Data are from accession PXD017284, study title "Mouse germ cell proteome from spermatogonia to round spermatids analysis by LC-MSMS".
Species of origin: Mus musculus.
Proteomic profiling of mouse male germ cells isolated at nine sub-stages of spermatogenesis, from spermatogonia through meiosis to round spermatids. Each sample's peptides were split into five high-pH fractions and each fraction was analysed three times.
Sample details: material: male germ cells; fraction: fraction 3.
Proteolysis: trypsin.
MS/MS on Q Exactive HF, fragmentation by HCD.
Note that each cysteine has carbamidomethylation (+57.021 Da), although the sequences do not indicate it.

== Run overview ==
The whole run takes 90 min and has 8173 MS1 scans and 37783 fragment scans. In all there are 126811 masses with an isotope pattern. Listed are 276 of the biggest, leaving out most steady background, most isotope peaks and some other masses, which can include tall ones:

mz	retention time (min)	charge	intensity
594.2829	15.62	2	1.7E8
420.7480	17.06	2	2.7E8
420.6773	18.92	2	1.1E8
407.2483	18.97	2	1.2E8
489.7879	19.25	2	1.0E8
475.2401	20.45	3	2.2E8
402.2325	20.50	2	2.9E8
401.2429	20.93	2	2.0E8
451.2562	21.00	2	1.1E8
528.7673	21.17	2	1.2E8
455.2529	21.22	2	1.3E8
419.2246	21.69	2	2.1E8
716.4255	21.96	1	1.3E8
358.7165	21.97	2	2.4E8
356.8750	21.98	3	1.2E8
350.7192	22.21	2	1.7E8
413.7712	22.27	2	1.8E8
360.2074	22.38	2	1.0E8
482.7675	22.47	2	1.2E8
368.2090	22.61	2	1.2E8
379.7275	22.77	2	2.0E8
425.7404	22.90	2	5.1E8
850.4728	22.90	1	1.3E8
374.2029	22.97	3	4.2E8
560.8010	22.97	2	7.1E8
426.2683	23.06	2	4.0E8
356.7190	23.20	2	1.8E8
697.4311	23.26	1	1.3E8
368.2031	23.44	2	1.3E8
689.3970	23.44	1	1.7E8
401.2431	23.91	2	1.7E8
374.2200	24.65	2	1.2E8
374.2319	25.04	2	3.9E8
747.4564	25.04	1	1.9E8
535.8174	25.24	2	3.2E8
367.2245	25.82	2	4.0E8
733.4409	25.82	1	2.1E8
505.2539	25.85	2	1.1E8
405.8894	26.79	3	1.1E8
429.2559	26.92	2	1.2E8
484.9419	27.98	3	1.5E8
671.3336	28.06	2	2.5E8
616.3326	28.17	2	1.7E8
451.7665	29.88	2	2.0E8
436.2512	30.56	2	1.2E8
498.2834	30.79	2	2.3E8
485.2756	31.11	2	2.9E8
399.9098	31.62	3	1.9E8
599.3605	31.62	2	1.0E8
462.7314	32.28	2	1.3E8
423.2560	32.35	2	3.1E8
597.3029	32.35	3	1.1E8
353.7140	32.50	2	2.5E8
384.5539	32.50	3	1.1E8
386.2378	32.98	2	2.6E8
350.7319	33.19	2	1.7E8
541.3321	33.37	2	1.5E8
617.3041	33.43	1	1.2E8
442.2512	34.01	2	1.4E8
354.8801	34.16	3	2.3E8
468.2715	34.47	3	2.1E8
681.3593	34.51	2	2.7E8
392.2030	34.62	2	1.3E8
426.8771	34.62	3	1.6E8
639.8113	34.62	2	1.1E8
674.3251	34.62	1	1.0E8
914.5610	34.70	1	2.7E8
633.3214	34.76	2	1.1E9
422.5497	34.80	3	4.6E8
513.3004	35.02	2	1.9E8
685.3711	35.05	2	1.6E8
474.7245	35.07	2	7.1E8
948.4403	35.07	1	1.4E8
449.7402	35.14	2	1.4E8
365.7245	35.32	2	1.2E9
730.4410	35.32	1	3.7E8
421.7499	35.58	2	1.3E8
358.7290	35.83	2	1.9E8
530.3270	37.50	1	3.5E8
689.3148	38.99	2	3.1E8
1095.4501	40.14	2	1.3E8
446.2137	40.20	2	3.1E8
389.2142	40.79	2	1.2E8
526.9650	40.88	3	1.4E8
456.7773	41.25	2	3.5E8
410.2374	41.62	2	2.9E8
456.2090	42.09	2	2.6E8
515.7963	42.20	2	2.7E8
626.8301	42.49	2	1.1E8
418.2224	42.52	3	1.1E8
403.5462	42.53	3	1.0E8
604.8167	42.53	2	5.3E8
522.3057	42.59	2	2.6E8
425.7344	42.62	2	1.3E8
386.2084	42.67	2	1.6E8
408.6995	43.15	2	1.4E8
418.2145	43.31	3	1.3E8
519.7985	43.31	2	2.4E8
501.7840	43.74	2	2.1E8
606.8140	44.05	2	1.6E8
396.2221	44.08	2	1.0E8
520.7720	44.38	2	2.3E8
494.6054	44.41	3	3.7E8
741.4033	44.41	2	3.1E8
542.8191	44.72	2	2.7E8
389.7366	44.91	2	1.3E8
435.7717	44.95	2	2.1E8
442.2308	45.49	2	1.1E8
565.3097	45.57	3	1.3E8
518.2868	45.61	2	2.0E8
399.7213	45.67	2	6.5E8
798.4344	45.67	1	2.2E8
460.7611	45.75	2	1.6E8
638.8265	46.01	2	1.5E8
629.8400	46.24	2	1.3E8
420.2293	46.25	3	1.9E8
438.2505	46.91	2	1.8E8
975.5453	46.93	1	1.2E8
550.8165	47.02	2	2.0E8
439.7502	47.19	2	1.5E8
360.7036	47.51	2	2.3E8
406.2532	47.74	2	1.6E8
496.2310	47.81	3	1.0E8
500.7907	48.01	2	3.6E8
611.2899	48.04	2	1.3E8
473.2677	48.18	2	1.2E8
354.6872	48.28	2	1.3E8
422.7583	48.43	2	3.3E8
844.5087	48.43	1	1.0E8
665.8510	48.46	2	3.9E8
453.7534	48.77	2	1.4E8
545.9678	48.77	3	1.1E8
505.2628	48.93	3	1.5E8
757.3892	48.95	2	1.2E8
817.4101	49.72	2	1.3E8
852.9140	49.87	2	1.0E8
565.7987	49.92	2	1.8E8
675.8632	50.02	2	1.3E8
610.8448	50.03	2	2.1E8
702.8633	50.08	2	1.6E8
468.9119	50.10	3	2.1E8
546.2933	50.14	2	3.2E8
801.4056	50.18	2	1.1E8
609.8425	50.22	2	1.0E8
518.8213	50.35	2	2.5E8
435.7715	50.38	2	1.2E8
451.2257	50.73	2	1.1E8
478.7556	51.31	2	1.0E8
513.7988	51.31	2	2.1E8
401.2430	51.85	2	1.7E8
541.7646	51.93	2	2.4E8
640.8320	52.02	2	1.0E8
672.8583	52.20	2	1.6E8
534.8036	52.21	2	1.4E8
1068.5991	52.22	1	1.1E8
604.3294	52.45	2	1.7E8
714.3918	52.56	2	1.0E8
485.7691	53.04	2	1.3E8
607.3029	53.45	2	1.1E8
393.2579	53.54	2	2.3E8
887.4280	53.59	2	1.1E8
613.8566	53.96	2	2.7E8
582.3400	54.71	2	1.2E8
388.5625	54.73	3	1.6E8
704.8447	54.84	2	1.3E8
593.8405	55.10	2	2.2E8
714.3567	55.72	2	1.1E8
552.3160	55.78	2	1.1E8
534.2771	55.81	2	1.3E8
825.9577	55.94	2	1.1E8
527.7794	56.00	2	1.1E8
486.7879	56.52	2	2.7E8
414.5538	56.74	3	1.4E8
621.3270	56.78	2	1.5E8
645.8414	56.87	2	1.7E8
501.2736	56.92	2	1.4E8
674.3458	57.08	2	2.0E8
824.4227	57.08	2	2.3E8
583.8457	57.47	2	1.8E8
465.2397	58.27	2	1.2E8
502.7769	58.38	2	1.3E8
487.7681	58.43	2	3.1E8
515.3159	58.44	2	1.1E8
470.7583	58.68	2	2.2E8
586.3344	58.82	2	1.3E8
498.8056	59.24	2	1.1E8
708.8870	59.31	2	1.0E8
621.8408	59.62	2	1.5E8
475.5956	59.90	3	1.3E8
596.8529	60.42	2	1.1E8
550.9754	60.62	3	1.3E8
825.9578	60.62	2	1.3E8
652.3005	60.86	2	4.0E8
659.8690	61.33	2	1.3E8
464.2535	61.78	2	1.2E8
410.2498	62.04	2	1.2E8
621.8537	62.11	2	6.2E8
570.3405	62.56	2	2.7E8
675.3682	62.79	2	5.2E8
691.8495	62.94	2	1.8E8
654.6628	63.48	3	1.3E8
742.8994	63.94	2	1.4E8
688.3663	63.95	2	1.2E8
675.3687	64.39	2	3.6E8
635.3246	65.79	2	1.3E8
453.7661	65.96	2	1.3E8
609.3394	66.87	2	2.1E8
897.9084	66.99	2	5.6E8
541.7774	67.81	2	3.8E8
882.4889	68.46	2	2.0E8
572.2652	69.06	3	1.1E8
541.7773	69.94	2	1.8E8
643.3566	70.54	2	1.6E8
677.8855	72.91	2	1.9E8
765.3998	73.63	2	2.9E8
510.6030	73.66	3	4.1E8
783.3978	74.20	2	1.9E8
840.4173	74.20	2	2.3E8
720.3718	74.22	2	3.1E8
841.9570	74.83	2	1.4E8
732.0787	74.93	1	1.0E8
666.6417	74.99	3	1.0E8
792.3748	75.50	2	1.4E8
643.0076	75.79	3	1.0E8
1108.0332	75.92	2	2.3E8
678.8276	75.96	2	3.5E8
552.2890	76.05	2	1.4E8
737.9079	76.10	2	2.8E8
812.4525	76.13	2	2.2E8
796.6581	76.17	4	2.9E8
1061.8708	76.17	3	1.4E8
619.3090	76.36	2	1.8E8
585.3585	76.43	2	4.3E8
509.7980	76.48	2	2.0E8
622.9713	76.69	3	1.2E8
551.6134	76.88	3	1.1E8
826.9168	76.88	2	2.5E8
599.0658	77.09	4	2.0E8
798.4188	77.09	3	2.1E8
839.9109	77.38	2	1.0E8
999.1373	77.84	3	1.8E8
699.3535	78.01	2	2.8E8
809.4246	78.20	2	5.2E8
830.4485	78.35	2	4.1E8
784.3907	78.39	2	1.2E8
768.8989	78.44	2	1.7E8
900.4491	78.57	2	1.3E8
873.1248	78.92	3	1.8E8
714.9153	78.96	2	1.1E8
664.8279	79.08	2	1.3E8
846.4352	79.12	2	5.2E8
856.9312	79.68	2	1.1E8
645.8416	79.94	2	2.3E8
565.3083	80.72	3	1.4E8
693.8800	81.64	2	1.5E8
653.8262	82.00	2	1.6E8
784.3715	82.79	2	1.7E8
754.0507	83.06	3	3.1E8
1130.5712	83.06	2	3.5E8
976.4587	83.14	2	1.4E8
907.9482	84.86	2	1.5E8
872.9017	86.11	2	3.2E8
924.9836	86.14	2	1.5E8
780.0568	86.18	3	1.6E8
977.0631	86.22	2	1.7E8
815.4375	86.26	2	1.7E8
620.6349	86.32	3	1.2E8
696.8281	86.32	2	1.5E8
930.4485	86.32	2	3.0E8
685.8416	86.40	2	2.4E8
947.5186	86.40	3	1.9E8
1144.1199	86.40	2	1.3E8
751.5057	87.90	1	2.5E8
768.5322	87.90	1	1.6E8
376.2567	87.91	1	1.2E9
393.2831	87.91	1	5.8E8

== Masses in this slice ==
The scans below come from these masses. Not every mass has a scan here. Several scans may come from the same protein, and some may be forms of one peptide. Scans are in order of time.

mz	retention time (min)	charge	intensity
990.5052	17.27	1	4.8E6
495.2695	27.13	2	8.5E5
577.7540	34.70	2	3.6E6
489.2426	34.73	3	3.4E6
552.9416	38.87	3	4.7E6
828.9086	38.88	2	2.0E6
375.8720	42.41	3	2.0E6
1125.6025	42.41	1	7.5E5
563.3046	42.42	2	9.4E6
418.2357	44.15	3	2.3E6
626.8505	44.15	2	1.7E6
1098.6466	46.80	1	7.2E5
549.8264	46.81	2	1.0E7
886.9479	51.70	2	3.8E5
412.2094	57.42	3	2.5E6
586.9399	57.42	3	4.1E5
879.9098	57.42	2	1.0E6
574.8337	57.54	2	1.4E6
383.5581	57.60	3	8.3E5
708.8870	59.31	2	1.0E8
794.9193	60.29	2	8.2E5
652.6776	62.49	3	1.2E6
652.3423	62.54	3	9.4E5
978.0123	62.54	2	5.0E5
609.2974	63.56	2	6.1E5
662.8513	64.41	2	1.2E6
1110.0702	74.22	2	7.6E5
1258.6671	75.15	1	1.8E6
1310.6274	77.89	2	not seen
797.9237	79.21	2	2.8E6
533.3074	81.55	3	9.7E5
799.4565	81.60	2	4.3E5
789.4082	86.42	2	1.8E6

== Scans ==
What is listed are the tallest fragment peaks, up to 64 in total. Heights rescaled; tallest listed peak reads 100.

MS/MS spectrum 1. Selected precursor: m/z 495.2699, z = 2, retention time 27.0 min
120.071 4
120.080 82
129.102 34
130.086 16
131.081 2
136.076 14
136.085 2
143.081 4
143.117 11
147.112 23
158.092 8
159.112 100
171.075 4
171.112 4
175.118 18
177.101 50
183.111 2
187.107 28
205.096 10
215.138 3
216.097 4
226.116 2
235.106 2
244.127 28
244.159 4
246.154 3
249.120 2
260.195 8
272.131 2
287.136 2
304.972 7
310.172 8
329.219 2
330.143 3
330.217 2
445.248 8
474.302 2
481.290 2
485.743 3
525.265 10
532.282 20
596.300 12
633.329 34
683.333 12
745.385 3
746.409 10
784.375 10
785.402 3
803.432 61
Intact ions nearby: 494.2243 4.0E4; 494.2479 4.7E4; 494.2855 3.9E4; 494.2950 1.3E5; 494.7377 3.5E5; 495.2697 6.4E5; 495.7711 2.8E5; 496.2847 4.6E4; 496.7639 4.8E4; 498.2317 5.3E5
Top hit: SVGLTSGVNR - 0.99
Peak assignments: GL-CO internal (143.117), y1-NH3 (158.092), a2 (159.112), GL internal (171.112), y1 (175.118), b2 (187.107), LT internal (215.138), b3-H2O (226.116), b3 (244.127), y2-NH3 (272.131), y4 (445.248), y5 (532.282), y6 (633.329), y7 (746.409), y8 (803.432)
Probably mixed in: GFTSATNYK (2+), giving y1 (147.112), b2 (205.096), y2 (310.172), y4 (525.265), y5 (596.300), y6 (683.333), y7 (784.375)

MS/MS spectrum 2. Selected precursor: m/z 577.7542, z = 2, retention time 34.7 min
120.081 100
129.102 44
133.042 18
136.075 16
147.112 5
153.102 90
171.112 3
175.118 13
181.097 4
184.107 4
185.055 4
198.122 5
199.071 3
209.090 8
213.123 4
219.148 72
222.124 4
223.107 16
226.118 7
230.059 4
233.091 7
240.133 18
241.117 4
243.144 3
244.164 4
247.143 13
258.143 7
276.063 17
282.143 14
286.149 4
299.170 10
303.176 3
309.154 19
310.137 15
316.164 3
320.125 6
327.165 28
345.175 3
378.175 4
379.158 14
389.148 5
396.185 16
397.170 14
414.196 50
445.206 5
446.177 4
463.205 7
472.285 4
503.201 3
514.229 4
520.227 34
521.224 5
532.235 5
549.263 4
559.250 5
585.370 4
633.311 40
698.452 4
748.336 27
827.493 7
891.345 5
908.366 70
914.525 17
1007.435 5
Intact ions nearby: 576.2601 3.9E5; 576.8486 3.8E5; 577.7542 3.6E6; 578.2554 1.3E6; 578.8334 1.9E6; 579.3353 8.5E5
Top hit: FVCDLGCQR - 0.99
Peak assignments: imm(F) (120.081), imm(C(cam)) (133.042), LG internal (171.112), y1 (175.118), a2 (219.148), b2 (247.143), CD internal (276.063), y2-NH3 (286.149), y2 (303.176), CDL internal (389.148), y3-NH3 (446.177), y3 (463.205), y4-NH3 (503.201), y4 (520.227), y5 (633.311), y6 (748.336), y7-NH3 (891.345), y7 (908.366), y8 (1007.435)

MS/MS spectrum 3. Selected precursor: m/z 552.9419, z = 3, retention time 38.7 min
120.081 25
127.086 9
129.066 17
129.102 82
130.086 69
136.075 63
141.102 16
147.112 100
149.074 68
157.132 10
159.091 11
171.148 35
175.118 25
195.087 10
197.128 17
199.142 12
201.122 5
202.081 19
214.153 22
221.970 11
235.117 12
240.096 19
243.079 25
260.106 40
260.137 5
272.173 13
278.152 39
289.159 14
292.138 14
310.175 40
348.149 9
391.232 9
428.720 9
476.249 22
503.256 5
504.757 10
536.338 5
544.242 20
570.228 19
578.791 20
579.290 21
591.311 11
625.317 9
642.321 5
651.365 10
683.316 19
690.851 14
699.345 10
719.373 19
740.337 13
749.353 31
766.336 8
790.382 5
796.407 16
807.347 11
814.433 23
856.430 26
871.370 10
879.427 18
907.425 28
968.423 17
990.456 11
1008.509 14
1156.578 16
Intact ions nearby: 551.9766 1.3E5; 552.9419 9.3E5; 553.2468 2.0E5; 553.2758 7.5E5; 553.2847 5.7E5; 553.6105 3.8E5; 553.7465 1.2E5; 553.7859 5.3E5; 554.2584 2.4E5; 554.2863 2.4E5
Top hit: MQQLSNVHQEALMK - 0.99
Peak assignments: y1-H2O (129.102), y1-NH3 (130.086), y1 (147.112), b2-NH3 (243.079), b2 (260.106), y2 (278.152), y3 (391.232), y7++ (428.720), y10++ (578.791), y10++ isotope (579.290), y5 (591.311), y12-NH3++ (690.851), y6 (719.373), y7 (856.430), y10 (1156.578)

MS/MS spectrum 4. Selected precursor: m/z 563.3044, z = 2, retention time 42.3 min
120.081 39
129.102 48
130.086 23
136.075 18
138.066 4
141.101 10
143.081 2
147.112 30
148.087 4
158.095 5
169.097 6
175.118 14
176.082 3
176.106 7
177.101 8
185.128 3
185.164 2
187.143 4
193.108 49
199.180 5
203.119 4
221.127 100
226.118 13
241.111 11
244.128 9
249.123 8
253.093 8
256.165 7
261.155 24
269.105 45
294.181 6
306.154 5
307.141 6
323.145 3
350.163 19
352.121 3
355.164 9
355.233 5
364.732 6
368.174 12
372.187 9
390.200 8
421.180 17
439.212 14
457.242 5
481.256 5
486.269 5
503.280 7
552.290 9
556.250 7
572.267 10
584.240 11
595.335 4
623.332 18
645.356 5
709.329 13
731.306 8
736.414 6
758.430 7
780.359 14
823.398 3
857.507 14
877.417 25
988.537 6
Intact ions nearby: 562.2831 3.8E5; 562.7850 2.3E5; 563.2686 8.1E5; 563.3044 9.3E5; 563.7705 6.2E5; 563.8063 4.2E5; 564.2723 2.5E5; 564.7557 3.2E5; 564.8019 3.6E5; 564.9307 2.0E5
Top hit: HMVLAALENK - 0.99
Peak assignments: y1-H2O (129.102), y1-NH3 (130.086), y1 (147.112), a2 (241.111), y2-NH3 (244.128), LAA internal (256.165), y2 (261.155), b2 (269.105), b3-H2O (350.163), VLAA internal (355.233), b3 (368.174), y3-H2O (372.187), y3 (390.200), b4 (481.256), y9-NH3++ (486.269), y4 (503.280), b5 (552.290), a6 (595.335), b6 (623.332), y6 (645.356), b7 (736.414), y7 (758.430), y8 (857.507), y9 (988.537)
Probably mixed in: TFPAHDYFK (2+), giving b2 (249.123), y2 (294.181), y3 (457.242), y4 (572.267), y5 (709.329), y6 (780.359), y7 (877.417)

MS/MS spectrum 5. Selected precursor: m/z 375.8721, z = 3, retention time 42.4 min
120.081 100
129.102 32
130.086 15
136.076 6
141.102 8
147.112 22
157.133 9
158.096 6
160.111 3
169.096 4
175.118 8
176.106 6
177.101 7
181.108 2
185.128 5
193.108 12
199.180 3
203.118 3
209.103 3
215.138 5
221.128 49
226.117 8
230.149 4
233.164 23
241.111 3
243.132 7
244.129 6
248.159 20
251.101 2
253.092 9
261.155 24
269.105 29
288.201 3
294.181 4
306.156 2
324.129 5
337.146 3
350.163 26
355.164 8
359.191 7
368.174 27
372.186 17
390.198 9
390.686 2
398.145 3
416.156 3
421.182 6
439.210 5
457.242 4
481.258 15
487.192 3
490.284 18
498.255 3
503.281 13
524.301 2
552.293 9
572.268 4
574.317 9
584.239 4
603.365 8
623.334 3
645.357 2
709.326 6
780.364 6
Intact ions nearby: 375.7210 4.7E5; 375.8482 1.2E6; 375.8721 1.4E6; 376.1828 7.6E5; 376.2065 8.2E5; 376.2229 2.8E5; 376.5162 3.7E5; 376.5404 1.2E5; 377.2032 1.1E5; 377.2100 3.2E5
Same neutral mass as scan 4, at another charge and at about the same time. Shared peaks include scan 4's b4, b5, b6, y1, y2, y3, y4 and y6.
Top hit: HMVLAALENK - 0.99
Peak assignments: y1-H2O (129.102), y1-NH3 (130.086), y1 (147.112), a2 (241.111), y2-NH3 (244.129), y2 (261.155), b2 (269.105), b3-H2O (350.163), b3 (368.174), y3-H2O (372.186), y3 (390.198), b4 (481.258), y4 (503.281), a5 (524.301), b5 (552.293), y5 (574.317), b6 (623.334), y6 (645.357)
Probably mixed in: TFPAHDYFK (3+), giving y2 (294.181), y3 (457.242), y4 (572.268), y5 (709.326), y6 (780.364)

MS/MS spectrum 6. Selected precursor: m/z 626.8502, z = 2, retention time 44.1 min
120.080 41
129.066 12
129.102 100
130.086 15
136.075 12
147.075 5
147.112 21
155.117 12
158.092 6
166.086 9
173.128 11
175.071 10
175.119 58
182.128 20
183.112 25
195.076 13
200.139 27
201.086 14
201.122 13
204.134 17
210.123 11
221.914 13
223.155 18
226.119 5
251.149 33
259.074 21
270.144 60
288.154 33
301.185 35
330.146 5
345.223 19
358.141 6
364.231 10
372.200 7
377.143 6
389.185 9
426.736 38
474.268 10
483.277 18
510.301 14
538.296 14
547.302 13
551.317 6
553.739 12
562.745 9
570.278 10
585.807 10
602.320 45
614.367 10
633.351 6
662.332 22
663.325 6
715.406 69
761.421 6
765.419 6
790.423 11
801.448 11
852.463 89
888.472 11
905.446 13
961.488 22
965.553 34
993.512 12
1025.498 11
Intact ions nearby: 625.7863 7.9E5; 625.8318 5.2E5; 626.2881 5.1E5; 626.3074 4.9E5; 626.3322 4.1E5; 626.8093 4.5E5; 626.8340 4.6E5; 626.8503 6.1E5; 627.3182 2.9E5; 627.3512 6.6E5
Top hit: SSILHLQEAVR - 0.99
Peak assignments: a2 (147.075), y1-NH3 (158.092), SI-CO internal (173.128), b2 (175.071), y1 (175.119), SI-H2O internal (183.112), EA internal (201.086), SI internal (201.122), LH-CO internal (223.155), LH internal (251.149), b3-H2O (270.144), b3 (288.154), y3 (345.223), ILH internal (364.231), y7++ (426.736), y4 (474.268), y8++ (483.277), a5 (510.301), b5 (538.296), y5 (602.320), y6 (715.406), b7-H2O (761.421), y7 (852.463), y8 (965.553)

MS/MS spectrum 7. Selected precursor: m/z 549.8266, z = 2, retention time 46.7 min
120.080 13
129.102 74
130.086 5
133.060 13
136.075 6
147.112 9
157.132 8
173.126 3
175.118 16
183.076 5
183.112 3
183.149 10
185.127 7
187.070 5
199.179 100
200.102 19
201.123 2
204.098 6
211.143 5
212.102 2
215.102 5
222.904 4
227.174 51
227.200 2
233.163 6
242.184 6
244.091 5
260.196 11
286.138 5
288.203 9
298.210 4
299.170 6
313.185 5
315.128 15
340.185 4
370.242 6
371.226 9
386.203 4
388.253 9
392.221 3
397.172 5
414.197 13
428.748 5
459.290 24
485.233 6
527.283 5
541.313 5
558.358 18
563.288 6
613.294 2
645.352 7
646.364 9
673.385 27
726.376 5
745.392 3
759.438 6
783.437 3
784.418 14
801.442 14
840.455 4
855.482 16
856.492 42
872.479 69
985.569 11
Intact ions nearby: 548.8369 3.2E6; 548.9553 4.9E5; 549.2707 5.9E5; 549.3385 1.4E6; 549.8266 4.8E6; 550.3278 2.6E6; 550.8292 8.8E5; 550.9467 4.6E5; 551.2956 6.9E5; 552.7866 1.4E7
Top hit: ILAQDVAQLK - 0.99
Peak assignments: y1-H2O (129.102), y1-NH3 (130.086), y1 (147.112), LA-CO internal (157.132), LA internal (185.127), a2 (199.179), AQ internal (200.102), DV internal (215.102), b2 (227.174), y2-H2O (242.184), QD internal (244.091), y2 (260.196), DVA internal (286.138), b3 (298.210), VAQ internal (299.170), LAQ internal (313.185), AQD internal (315.128), y3-H2O (370.242), y3-NH3 (371.226), y3 (388.253), y7-H2O++ (392.221), AQDV internal (414.197), y4 (459.290), p-NH3++ (541.313), y5 (558.358), y6 (673.385), y7-H2O (783.437), y7-NH3 (784.418), y7 (801.442), y8 (872.479), y9 (985.569)

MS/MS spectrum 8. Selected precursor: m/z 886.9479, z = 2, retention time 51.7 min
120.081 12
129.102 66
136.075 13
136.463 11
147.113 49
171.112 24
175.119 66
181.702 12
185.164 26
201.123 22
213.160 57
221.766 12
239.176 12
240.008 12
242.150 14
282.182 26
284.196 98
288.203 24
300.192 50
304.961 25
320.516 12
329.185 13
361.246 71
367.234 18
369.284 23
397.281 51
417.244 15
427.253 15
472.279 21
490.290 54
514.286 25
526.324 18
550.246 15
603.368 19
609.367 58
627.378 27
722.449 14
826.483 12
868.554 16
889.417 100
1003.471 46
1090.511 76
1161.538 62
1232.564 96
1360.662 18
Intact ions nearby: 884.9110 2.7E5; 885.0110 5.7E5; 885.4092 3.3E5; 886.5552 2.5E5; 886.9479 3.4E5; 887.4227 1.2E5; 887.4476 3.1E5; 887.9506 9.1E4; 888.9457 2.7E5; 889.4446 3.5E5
Top hit: IVSLQAASNPIECSQR - 0.99
Peak assignments: y1 (175.119), a2 (185.164), SL internal (201.123), b2 (213.160), LQ internal (242.150), b3-H2O (282.182), b3 (300.192), SLQ internal (329.185), y4 (550.246), y7 (889.417), y8 (1003.471), y9 (1090.511), y10 (1161.538), y11 (1232.564)

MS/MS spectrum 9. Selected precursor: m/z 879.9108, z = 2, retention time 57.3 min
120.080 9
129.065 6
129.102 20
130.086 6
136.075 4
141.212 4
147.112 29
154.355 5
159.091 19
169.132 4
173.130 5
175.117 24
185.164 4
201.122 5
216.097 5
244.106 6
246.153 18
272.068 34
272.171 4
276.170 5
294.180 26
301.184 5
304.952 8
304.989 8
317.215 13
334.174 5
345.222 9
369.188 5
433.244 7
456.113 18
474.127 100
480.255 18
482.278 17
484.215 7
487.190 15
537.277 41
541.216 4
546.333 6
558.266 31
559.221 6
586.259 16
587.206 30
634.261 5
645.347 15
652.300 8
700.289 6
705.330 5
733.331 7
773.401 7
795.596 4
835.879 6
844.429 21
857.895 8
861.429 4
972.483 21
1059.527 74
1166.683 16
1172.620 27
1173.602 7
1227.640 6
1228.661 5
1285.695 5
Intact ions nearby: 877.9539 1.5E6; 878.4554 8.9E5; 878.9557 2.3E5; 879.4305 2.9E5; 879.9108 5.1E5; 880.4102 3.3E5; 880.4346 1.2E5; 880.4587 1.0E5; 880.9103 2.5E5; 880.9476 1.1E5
Top hit: [Gln->pyro-Glu]-QCSDLLSQAQYHVAR - 0.99
Peak assignments: imm(Y) (136.075), y1 (175.117), LS internal (201.122), SQ internal (216.097), y2 (246.153), b2 (272.068), y3 (345.222), b4-H2O (456.113), b4 (474.127), y4 (482.278), b5 (587.206), y5 (645.347), b6 (700.289), y6 (773.401), y7 (844.429), y8 (972.483), y9 (1059.527), y10 (1172.620), y11 (1285.695)

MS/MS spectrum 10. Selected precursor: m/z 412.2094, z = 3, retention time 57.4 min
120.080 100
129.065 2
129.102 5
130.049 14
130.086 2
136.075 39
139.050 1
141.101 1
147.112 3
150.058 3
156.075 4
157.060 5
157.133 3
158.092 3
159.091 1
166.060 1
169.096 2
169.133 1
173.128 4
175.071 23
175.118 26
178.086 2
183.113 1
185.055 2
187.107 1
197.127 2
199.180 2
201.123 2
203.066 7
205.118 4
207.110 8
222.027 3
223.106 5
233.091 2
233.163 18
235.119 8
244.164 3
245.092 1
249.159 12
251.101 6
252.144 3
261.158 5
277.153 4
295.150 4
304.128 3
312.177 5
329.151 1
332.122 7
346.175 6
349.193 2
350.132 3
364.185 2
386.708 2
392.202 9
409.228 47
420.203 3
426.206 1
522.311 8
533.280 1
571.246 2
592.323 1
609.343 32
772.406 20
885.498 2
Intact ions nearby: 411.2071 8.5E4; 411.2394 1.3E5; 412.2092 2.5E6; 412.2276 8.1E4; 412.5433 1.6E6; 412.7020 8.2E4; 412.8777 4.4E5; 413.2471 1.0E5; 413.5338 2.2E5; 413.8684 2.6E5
Top hit: DSFLYSLPHR - 0.99
Peak assignments: imm(F) (120.080), imm(Y) (136.075), y1-NH3 (158.092), SL-CO internal (173.128), a2 (175.071), y1 (175.118), SL-H2O internal (183.113), b2-H2O (185.055), SL internal (201.123), b2 (203.066), y3++ (205.118), YS-CO internal (223.106), YS-H2O internal (233.091), FL-CO internal (233.163), PH internal (235.119), LY-CO internal (249.159), YS internal (251.101), FL internal (261.158), LY internal (277.153), y2-NH3 (295.150), y2 (312.177), b3-H2O (332.122), LYS-H2O internal (346.175), b3 (350.132), LYS internal (364.185), y6++ (386.708), y3-NH3 (392.202), y3 (409.228), y4 (522.311), y5-NH3 (592.323), y5 (609.343), y6 (772.406), y7 (885.498)

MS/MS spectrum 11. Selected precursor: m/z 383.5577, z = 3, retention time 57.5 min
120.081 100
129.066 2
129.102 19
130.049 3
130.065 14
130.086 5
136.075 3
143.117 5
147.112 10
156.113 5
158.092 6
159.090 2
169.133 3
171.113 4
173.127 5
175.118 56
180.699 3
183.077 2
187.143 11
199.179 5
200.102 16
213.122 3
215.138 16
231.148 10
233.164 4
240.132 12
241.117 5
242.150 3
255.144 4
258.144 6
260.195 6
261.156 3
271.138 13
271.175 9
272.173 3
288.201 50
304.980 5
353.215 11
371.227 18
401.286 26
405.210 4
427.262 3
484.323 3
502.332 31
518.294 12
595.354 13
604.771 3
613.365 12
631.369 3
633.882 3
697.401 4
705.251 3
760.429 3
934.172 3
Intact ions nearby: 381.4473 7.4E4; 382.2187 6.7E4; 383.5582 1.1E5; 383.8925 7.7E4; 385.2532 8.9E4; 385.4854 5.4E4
Top hit: KEIFETLIR - 0.99
Peak assignments: imm(F) (120.081), y1-NH3 (158.092), y1 (175.118), TL-CO internal (187.143), TL internal (215.138), b2-H2O (240.132), b2-NH3 (241.117), b2 (258.144), y2-NH3 (271.175), y2 (288.201), b3-H2O (353.215), b3 (371.227), y3 (401.286), y4-H2O (484.323), y4 (502.332), b4 (518.294), y5-H2O (613.365), y5 (631.369), y6-H2O (760.429)

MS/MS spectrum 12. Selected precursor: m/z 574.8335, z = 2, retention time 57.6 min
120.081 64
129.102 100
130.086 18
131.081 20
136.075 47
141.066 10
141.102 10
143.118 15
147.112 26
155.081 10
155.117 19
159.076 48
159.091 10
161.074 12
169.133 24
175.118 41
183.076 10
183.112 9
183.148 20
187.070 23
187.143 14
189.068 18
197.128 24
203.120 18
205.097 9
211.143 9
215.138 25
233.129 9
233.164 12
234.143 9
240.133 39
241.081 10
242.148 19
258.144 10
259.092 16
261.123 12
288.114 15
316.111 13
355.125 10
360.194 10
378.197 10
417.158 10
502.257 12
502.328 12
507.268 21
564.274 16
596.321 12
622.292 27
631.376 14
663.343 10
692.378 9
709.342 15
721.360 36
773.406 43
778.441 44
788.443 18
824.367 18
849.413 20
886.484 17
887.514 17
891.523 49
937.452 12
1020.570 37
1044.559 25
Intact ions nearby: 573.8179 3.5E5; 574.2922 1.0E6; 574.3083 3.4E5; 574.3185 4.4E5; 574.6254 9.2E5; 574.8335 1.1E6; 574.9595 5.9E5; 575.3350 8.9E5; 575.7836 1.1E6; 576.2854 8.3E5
The same neutral mass as scan 11, at another charge and at about the same time. Recurring here: that scan's b2, y1, y4 and y5.
Top hit: KEIFETLIR - 0.99
Peak assignments: imm(F) (120.081), y1 (175.118), b2-H2O (240.133), b2 (258.144), y4 (502.328), y5 (631.376), y6 (778.441), y7 (891.523), y8 (1020.570)
Probably mixed in: TGEEIFGTIGMRPNAK (3+), giving y1 (147.112), b2 (159.076), b4 (417.158), y7 (773.406), y8 (886.484), y10 (1044.559)

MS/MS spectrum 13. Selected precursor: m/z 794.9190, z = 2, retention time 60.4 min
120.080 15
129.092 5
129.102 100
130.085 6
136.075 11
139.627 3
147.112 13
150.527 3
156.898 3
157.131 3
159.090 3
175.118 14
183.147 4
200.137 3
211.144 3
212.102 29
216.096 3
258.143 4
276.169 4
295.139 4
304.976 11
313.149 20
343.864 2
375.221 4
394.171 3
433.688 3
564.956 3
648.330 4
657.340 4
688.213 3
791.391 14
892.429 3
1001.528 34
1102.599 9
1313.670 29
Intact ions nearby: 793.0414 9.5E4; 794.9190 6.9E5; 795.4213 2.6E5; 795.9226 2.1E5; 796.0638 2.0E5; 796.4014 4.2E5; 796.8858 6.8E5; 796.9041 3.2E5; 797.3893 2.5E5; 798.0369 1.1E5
Top hit: FKPNTPIGMLDVEK - 0.99
Peak assignments: imm(F) (120.080), y1-H2O (129.102), y1-NH3 (130.085), y1 (147.112), y2-H2O (258.143), b2 (276.169), PNT-H2O internal (295.139), PNT internal (313.149), y3 (375.221), y12-H2O++ (648.330), b12++ (657.340), y7 (791.391), y9 (1001.528)

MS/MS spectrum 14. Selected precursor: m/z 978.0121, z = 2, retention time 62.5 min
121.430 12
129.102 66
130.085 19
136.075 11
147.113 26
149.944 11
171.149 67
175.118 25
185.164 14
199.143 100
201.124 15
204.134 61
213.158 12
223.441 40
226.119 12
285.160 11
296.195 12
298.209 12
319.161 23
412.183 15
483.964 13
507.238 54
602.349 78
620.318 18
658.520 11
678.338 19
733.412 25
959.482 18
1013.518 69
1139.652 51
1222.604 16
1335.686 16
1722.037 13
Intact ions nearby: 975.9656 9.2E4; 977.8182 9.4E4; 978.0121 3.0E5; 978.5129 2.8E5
Top hit: VVVTGDNMGHVILLSTDGK - 0.99
Peak assignments: y1-H2O (129.102), y1-NH3 (130.085), y1 (147.113), a2 (171.149), VI-CO internal (185.164), b2 (199.143), VT internal (201.124), y2 (204.134), VI internal (213.158), b3 (298.209), y3 (319.161), y5 (507.238), y6 (620.318), y7 (733.412), y11 (1139.652), b12 (1222.604), b13 (1335.686)

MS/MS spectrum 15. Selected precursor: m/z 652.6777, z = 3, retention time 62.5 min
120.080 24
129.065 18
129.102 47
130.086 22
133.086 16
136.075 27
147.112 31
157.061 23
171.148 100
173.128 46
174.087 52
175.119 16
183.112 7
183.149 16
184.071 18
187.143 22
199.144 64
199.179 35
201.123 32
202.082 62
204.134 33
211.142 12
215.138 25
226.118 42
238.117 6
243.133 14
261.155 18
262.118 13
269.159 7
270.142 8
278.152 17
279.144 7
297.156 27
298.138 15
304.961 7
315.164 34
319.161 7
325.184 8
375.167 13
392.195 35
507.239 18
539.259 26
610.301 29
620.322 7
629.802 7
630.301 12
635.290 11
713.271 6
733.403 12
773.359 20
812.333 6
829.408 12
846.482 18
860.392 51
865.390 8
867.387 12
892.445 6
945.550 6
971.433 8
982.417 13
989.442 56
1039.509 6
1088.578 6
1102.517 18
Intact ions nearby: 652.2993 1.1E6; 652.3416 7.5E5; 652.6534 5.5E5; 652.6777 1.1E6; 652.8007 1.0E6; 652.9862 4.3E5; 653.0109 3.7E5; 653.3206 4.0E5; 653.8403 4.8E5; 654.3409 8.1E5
Top hit: VVVTGDNMGHVILLSTDGK via the M+1 peak - 0.99
Peak assignments: y1-H2O (129.102), y1-NH3 (130.086), y1 (147.112), a2 (171.148), b2 (199.144), y2 (204.134), y3 (319.161), y5 (507.239), y6 (620.322), y7 (733.403), y16++ (829.408), y8 (846.482), y9 (945.550)

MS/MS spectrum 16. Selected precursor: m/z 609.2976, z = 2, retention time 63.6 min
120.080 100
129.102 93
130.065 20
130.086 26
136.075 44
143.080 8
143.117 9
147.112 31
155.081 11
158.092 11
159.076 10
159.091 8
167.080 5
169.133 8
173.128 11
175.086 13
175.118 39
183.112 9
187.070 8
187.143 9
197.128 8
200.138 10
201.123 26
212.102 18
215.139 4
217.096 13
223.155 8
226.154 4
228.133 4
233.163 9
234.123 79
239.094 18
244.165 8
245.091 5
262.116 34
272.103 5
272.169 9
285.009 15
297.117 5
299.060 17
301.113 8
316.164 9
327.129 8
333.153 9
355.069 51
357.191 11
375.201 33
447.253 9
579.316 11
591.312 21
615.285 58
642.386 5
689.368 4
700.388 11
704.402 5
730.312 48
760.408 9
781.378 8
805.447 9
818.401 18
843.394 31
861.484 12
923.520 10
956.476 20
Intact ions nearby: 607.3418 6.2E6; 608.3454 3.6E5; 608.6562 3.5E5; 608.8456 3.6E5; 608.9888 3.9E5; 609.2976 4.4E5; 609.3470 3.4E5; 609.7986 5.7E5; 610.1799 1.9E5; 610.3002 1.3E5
Top hit: NFLIN[Deamidated]YYNR - 0.95
Peak assignments: imm(F) (120.080), imm(Y) (136.075), y1-NH3 (158.092), y1 (175.118), a2 (234.123), b2-NH3 (245.091), b2 (262.116), b3-H2O (357.191), b3 (375.201), y4 (615.285), y5 (730.312), y6 (843.394), y7 (956.476)

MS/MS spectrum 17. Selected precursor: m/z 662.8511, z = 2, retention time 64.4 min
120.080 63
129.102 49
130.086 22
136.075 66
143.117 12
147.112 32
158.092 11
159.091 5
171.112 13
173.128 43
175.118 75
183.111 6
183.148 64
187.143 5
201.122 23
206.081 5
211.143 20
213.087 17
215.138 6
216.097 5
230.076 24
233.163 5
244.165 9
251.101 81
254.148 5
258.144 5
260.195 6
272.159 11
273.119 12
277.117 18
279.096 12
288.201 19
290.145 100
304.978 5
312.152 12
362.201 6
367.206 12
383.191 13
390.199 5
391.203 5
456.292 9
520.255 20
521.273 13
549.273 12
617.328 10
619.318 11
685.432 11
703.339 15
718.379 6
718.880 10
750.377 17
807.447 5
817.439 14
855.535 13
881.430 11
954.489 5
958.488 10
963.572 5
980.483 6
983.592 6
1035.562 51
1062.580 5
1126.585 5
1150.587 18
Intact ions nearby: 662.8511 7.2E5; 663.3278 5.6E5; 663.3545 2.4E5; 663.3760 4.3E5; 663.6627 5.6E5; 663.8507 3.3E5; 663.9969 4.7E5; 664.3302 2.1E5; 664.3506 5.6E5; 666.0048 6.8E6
Top hit: [Gln->pyro-Glu]-QVRPMLLVDDR - 0.90
Peak assignments: y1-NH3 (158.092), y1 (175.118), a2 (183.111), y2-NH3 (273.119), y2 (290.145), b3 (367.206), y5 (617.328), b9 (1035.562), b10 (1150.587)

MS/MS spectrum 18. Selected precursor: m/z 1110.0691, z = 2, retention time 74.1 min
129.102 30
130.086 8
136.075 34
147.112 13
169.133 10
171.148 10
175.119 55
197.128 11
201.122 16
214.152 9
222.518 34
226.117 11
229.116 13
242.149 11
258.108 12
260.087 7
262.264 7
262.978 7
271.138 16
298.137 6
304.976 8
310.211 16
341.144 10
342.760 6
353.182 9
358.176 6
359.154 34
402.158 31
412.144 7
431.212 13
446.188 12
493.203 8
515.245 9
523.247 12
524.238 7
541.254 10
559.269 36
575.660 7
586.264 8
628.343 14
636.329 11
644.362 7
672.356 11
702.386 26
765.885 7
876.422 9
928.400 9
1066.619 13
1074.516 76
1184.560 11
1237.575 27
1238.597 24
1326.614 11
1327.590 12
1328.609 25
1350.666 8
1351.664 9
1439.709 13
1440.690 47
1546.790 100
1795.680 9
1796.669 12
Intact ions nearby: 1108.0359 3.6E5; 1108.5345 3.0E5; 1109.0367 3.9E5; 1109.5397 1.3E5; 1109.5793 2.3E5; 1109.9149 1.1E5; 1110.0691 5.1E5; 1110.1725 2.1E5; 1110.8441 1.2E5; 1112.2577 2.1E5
Top hit: LSTEQIPVLYPTCNIENVK via the M+1 peak - 0.99
Peak assignments: y1-H2O (129.102), y1-NH3 (130.086), imm(Y) (136.075), y1 (147.112), b2 (201.122), IPV internal (310.211), TEQ-H2O internal (341.144), TEQ internal (359.154), b4 (431.212), STEQ internal (446.188), b5-H2O (541.254), b5 (559.269), PTCNI internal (586.264), a6 (644.362), b6 (672.356), y7 (876.422), y9 (1074.516), y10 (1237.575), y11 (1350.666), y11 isotope (1351.664), y13 (1546.790)

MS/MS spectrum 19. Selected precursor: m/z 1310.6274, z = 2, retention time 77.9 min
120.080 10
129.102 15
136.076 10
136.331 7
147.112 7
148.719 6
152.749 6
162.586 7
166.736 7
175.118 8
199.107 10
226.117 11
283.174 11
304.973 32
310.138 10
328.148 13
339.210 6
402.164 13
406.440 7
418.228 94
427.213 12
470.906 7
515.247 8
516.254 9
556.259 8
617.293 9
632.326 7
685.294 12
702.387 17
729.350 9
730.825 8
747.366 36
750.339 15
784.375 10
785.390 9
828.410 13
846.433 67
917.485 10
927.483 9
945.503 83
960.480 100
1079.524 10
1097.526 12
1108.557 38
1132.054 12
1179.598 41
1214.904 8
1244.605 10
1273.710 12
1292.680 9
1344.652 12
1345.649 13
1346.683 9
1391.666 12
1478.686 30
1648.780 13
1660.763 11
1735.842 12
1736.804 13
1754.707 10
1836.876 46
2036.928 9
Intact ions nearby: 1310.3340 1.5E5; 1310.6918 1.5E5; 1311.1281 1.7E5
Top hit: LEDPTEVTSGLSFFHPICATPSSK - 0.99
Peak assignments: imm(F) (120.080), y1-H2O (129.102), y1 (147.112), PTE-H2O internal (310.138), PTE internal (328.148), y4 (418.228), PTEV internal (427.213), b5 (556.259), b6 (685.294), y7 (750.339), b7 (784.375), y9 (960.480), y10-H2O (1079.524), y10 (1097.526), y21++ (1132.054), y11 (1244.605), y12 (1391.666), y13 (1478.686), b15 (1660.763), y16 (1735.842), y17 (1836.876)

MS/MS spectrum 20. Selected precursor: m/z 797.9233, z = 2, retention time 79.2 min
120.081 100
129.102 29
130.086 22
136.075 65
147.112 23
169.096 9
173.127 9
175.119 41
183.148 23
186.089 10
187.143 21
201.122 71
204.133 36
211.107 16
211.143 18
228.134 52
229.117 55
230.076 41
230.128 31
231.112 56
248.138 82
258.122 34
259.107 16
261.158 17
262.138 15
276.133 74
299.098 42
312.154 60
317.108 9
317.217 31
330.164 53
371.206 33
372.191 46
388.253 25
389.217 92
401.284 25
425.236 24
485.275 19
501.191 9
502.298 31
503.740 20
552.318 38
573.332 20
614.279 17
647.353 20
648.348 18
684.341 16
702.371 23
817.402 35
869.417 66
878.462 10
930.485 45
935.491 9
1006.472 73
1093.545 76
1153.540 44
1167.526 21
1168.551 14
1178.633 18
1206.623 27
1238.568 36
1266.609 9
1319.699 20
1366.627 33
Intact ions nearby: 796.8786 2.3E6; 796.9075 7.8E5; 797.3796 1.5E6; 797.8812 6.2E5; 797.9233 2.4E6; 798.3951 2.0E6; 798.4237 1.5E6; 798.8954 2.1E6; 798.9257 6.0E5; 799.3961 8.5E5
Top hit: QFLLYLDEANALGK - 0.99
Peak assignments: imm(F) (120.081), y1-H2O (129.102), y1-NH3 (130.086), imm(Y) (136.075), y1 (147.112), LD-CO internal (201.122), y2 (204.133), LD internal (229.117), a2 (248.138), b2-H2O (258.122), b2-NH3 (259.107), FL internal (261.158), b2 (276.133), y3 (317.217), b3-H2O (371.206), b3-NH3 (372.191), y4 (388.253), b3 (389.217), b4-NH3 (485.275), b4 (502.298), y6 (573.332), b5-H2O (647.353), y7 (702.371), y8 (817.402), y9 (930.485), b9 (1093.545), y11 (1206.623), y12 (1319.699)

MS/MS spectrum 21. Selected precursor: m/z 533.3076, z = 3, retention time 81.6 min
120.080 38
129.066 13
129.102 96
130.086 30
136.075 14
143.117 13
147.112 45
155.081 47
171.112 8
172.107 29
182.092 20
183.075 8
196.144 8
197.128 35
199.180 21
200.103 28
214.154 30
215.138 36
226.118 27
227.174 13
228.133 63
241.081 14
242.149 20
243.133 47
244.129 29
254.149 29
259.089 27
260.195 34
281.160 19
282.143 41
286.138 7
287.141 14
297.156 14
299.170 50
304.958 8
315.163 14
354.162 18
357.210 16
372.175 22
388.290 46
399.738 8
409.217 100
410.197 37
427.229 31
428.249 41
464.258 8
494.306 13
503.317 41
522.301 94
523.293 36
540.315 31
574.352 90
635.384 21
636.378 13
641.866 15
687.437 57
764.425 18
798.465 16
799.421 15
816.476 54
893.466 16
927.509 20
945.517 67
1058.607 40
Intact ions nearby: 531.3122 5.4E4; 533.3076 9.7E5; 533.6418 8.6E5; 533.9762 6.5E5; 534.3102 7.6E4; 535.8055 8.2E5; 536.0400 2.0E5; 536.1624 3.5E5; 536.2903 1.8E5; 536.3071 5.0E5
Top hit: QAVQILEELADKLK - 0.99
Peak assignments: y1-H2O (129.102), y1-NH3 (130.086), AV-CO internal (143.117), y1 (147.112), AV internal (171.112), a2 (172.107), b2-H2O (182.092), b2-NH3 (183.075), IL-CO internal (199.180), b2 (200.103), QI-CO internal (214.154), LE-CO internal (215.138), IL internal (227.174), VQ internal (228.133), EE-H2O internal (241.081), QI internal (242.149), LE internal (243.133), DK internal (244.129), EE internal (259.089), y2 (260.195), b3-H2O (281.160), b3-NH3 (282.143), b3 (299.170), ADK internal (315.163), LEE-H2O internal (354.162), DKL internal (357.210), LEE internal (372.175), y3 (388.290), y7-H2O++ (399.738), b4-H2O (409.217), b4-NH3 (410.197), b4 (427.229), LADK internal (428.249), y8-H2O++ (464.258), y4 (503.317), b5-H2O (522.301), b5 (540.315), y5 (574.352), b6-H2O (635.384), y11-NH3++ (641.866), y6 (687.437), b7-H2O (764.425), y7-H2O (798.465), y7 (816.476), b8-H2O (893.466), y8-H2O (927.509), y8 (945.517), y9 (1058.607)

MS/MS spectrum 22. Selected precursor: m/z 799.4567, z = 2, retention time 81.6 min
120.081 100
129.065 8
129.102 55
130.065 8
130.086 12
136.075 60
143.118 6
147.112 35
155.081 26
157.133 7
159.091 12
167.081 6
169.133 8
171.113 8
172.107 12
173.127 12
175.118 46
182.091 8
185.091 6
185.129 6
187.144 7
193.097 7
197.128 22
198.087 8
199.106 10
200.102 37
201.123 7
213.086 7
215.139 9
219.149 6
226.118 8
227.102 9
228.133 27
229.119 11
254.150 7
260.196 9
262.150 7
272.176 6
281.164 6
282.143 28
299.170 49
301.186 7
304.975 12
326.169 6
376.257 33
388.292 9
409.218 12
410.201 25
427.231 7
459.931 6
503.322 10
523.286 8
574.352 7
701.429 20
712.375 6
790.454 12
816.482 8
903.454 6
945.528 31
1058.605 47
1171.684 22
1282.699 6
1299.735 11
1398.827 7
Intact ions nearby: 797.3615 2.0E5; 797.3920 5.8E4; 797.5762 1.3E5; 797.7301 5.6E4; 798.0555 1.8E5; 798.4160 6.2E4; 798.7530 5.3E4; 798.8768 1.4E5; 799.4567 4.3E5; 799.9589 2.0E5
The same neutral mass as scan 21, in a different charge state and at about the same time. Recurring here: scan 21's y1, y2, y3, y4, y5, y7, y8 and y9.
Top hit: QAVQILEELADKLK - 0.99
Peak assignments: y1-H2O (129.102), y1-NH3 (130.086), y1 (147.112), a2 (172.107), b2-H2O (182.091), b2 (200.102), y2 (260.196), b3-H2O (281.164), b3-NH3 (282.143), b3 (299.170), y3 (388.292), b4-H2O (409.218), b4-NH3 (410.201), b4 (427.231), y4 (503.322), b5-NH3 (523.286), y5 (574.352), p-H2O++ (790.454), y7 (816.482), y8 (945.528), y9 (1058.605), y10 (1171.684), y11 (1299.735), y12 (1398.827)

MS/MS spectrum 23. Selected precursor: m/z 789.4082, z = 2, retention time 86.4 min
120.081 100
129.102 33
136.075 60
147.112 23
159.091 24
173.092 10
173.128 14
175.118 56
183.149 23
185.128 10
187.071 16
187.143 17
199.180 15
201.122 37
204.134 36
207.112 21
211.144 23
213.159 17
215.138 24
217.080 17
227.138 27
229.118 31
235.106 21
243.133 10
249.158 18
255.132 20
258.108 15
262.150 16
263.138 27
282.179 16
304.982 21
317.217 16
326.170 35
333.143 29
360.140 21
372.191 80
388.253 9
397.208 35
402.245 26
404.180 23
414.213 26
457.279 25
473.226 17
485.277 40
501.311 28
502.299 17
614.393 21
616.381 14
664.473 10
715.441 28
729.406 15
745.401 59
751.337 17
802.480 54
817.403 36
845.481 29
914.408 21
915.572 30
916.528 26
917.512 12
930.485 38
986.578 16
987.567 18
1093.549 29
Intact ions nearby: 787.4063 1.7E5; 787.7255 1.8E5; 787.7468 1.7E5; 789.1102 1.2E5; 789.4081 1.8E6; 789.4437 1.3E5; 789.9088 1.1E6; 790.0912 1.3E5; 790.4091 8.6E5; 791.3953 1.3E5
Against scan 20, this peptide measures about 17.03 Da lighter. The peaks in common include that scan's y1, y2, y3, y4, y8 and y9. Moved by the same mass: that scan's b3 to 372.191, b4 to 485.277.
Top hit: [Gln->pyro-Glu]-QFLLYLDEANALGK - 0.99
Peak assignments: imm(F) (120.081), y1-H2O (129.102), imm(Y) (136.075), y1 (147.112), y2 (204.134), y3 (317.217), b3 (372.191), y4 (388.253), a4 (457.279), b4 (485.277), y5 (502.299), y8 (817.403), y9 (930.485), y10 (1093.549)
Probably mixed in: KPLVIIAEDVDGEALSTLVLNR (3+), giving y1 (175.118), y3 (402.245), y4 (501.311), y5 (614.393), b6 (664.473), y6 (715.441), y7 (802.480)

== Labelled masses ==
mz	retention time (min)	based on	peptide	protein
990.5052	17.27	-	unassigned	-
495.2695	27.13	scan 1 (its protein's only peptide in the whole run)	SVGLTSGVNR	Pex11a (rests on one peptide)
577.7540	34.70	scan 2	FVCDLGCQR	Dph2
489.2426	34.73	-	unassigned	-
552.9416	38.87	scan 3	MQQLSNVHQEALMK	Nuf2
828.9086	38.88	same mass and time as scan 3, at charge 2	MQQLSNVHQEALMK	Nuf2
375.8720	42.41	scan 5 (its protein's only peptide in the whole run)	HMVLAALENK	Naa10 (rests on one peptide)
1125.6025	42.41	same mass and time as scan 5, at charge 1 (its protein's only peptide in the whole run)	HMVLAALENK	Naa10 (rests on one peptide)
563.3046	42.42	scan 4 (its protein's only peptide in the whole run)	HMVLAALENK	Naa10 (rests on one peptide)
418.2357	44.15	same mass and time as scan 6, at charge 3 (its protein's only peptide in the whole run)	SSILHLQEAVR	Bltp2 (rests on one peptide)
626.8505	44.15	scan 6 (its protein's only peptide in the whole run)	SSILHLQEAVR	Bltp2 (rests on one peptide)
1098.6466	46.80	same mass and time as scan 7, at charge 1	ILAQDVAQLK	Kif4
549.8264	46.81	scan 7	ILAQDVAQLK	Kif4
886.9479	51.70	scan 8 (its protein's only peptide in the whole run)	IVSLQAASNPIECSQR	Nfatc2 (rests on one peptide)
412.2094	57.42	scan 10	DSFLYSLPHR	Ddb2
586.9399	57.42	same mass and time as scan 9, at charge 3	[Gln->pyro-Glu]-QCSDLLSQAQYHVAR	Ctr9
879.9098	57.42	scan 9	[Gln->pyro-Glu]-QCSDLLSQAQYHVAR	Ctr9
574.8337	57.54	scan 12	KEIFETLIR	Gfpt2
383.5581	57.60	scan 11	KEIFETLIR	Gfpt2
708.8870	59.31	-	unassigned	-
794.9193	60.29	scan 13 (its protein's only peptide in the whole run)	FKPNTPIGMLDVEK	Cobll1 (rests on one peptide)
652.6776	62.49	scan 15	VVVTGDNMGHVILLSTDGK via the M+1 peak	Ddb2
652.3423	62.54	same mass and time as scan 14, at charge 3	VVVTGDNMGHVILLSTDGK	Ddb2
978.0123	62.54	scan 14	VVVTGDNMGHVILLSTDGK	Ddb2
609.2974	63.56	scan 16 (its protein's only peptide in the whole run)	NFLIN[Deamidated]YYNR	Snx5 (rests on one peptide)
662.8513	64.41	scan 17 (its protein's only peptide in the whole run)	[Gln->pyro-Glu]-QVRPMLLVDDR	Hdhd2 (rests on one peptide)
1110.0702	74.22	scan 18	LSTEQIPVLYPTCNIENVK via the M+1 peak	Gfpt2
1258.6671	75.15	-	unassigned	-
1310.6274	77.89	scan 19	LEDPTEVTSGLSFFHPICATPSSK	Kif4
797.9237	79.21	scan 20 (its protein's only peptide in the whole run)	QFLLYLDEANALGK	Gtf2h5 (rests on one peptide)
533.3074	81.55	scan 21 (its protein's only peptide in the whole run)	QAVQILEELADKLK	Sh3gl1 (rests on one peptide)
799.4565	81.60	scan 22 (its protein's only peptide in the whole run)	QAVQILEELADKLK	Sh3gl1 (rests on one peptide)
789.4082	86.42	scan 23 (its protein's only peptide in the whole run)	[Gln->pyro-Glu]-QFLLYLDEANALGK	Gtf2h5 (rests on one peptide)

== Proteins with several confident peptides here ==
- Scans 7 and 19: 2 peptides of Chromosome-associated kinesin KIF4 (Kif4, P33174). These scans cover residues 774-783 and 1142-1165 of its 1231 residues.
- Scans 10, 14 and 15: 2 peptides of DNA damage-binding protein 2 (Ddb2, Q99J79). These scans cover residues 215-233 and 279-288 of its 432 residues.
- Scans 11, 12 and 18: 2 peptides of Glutamine--fructose-6-phosphate aminotransferase [isomerizing] 2 (Gfpt2, Q9Z2Z9). These scans cover residues 17-25 and 214-232 of its 682 residues.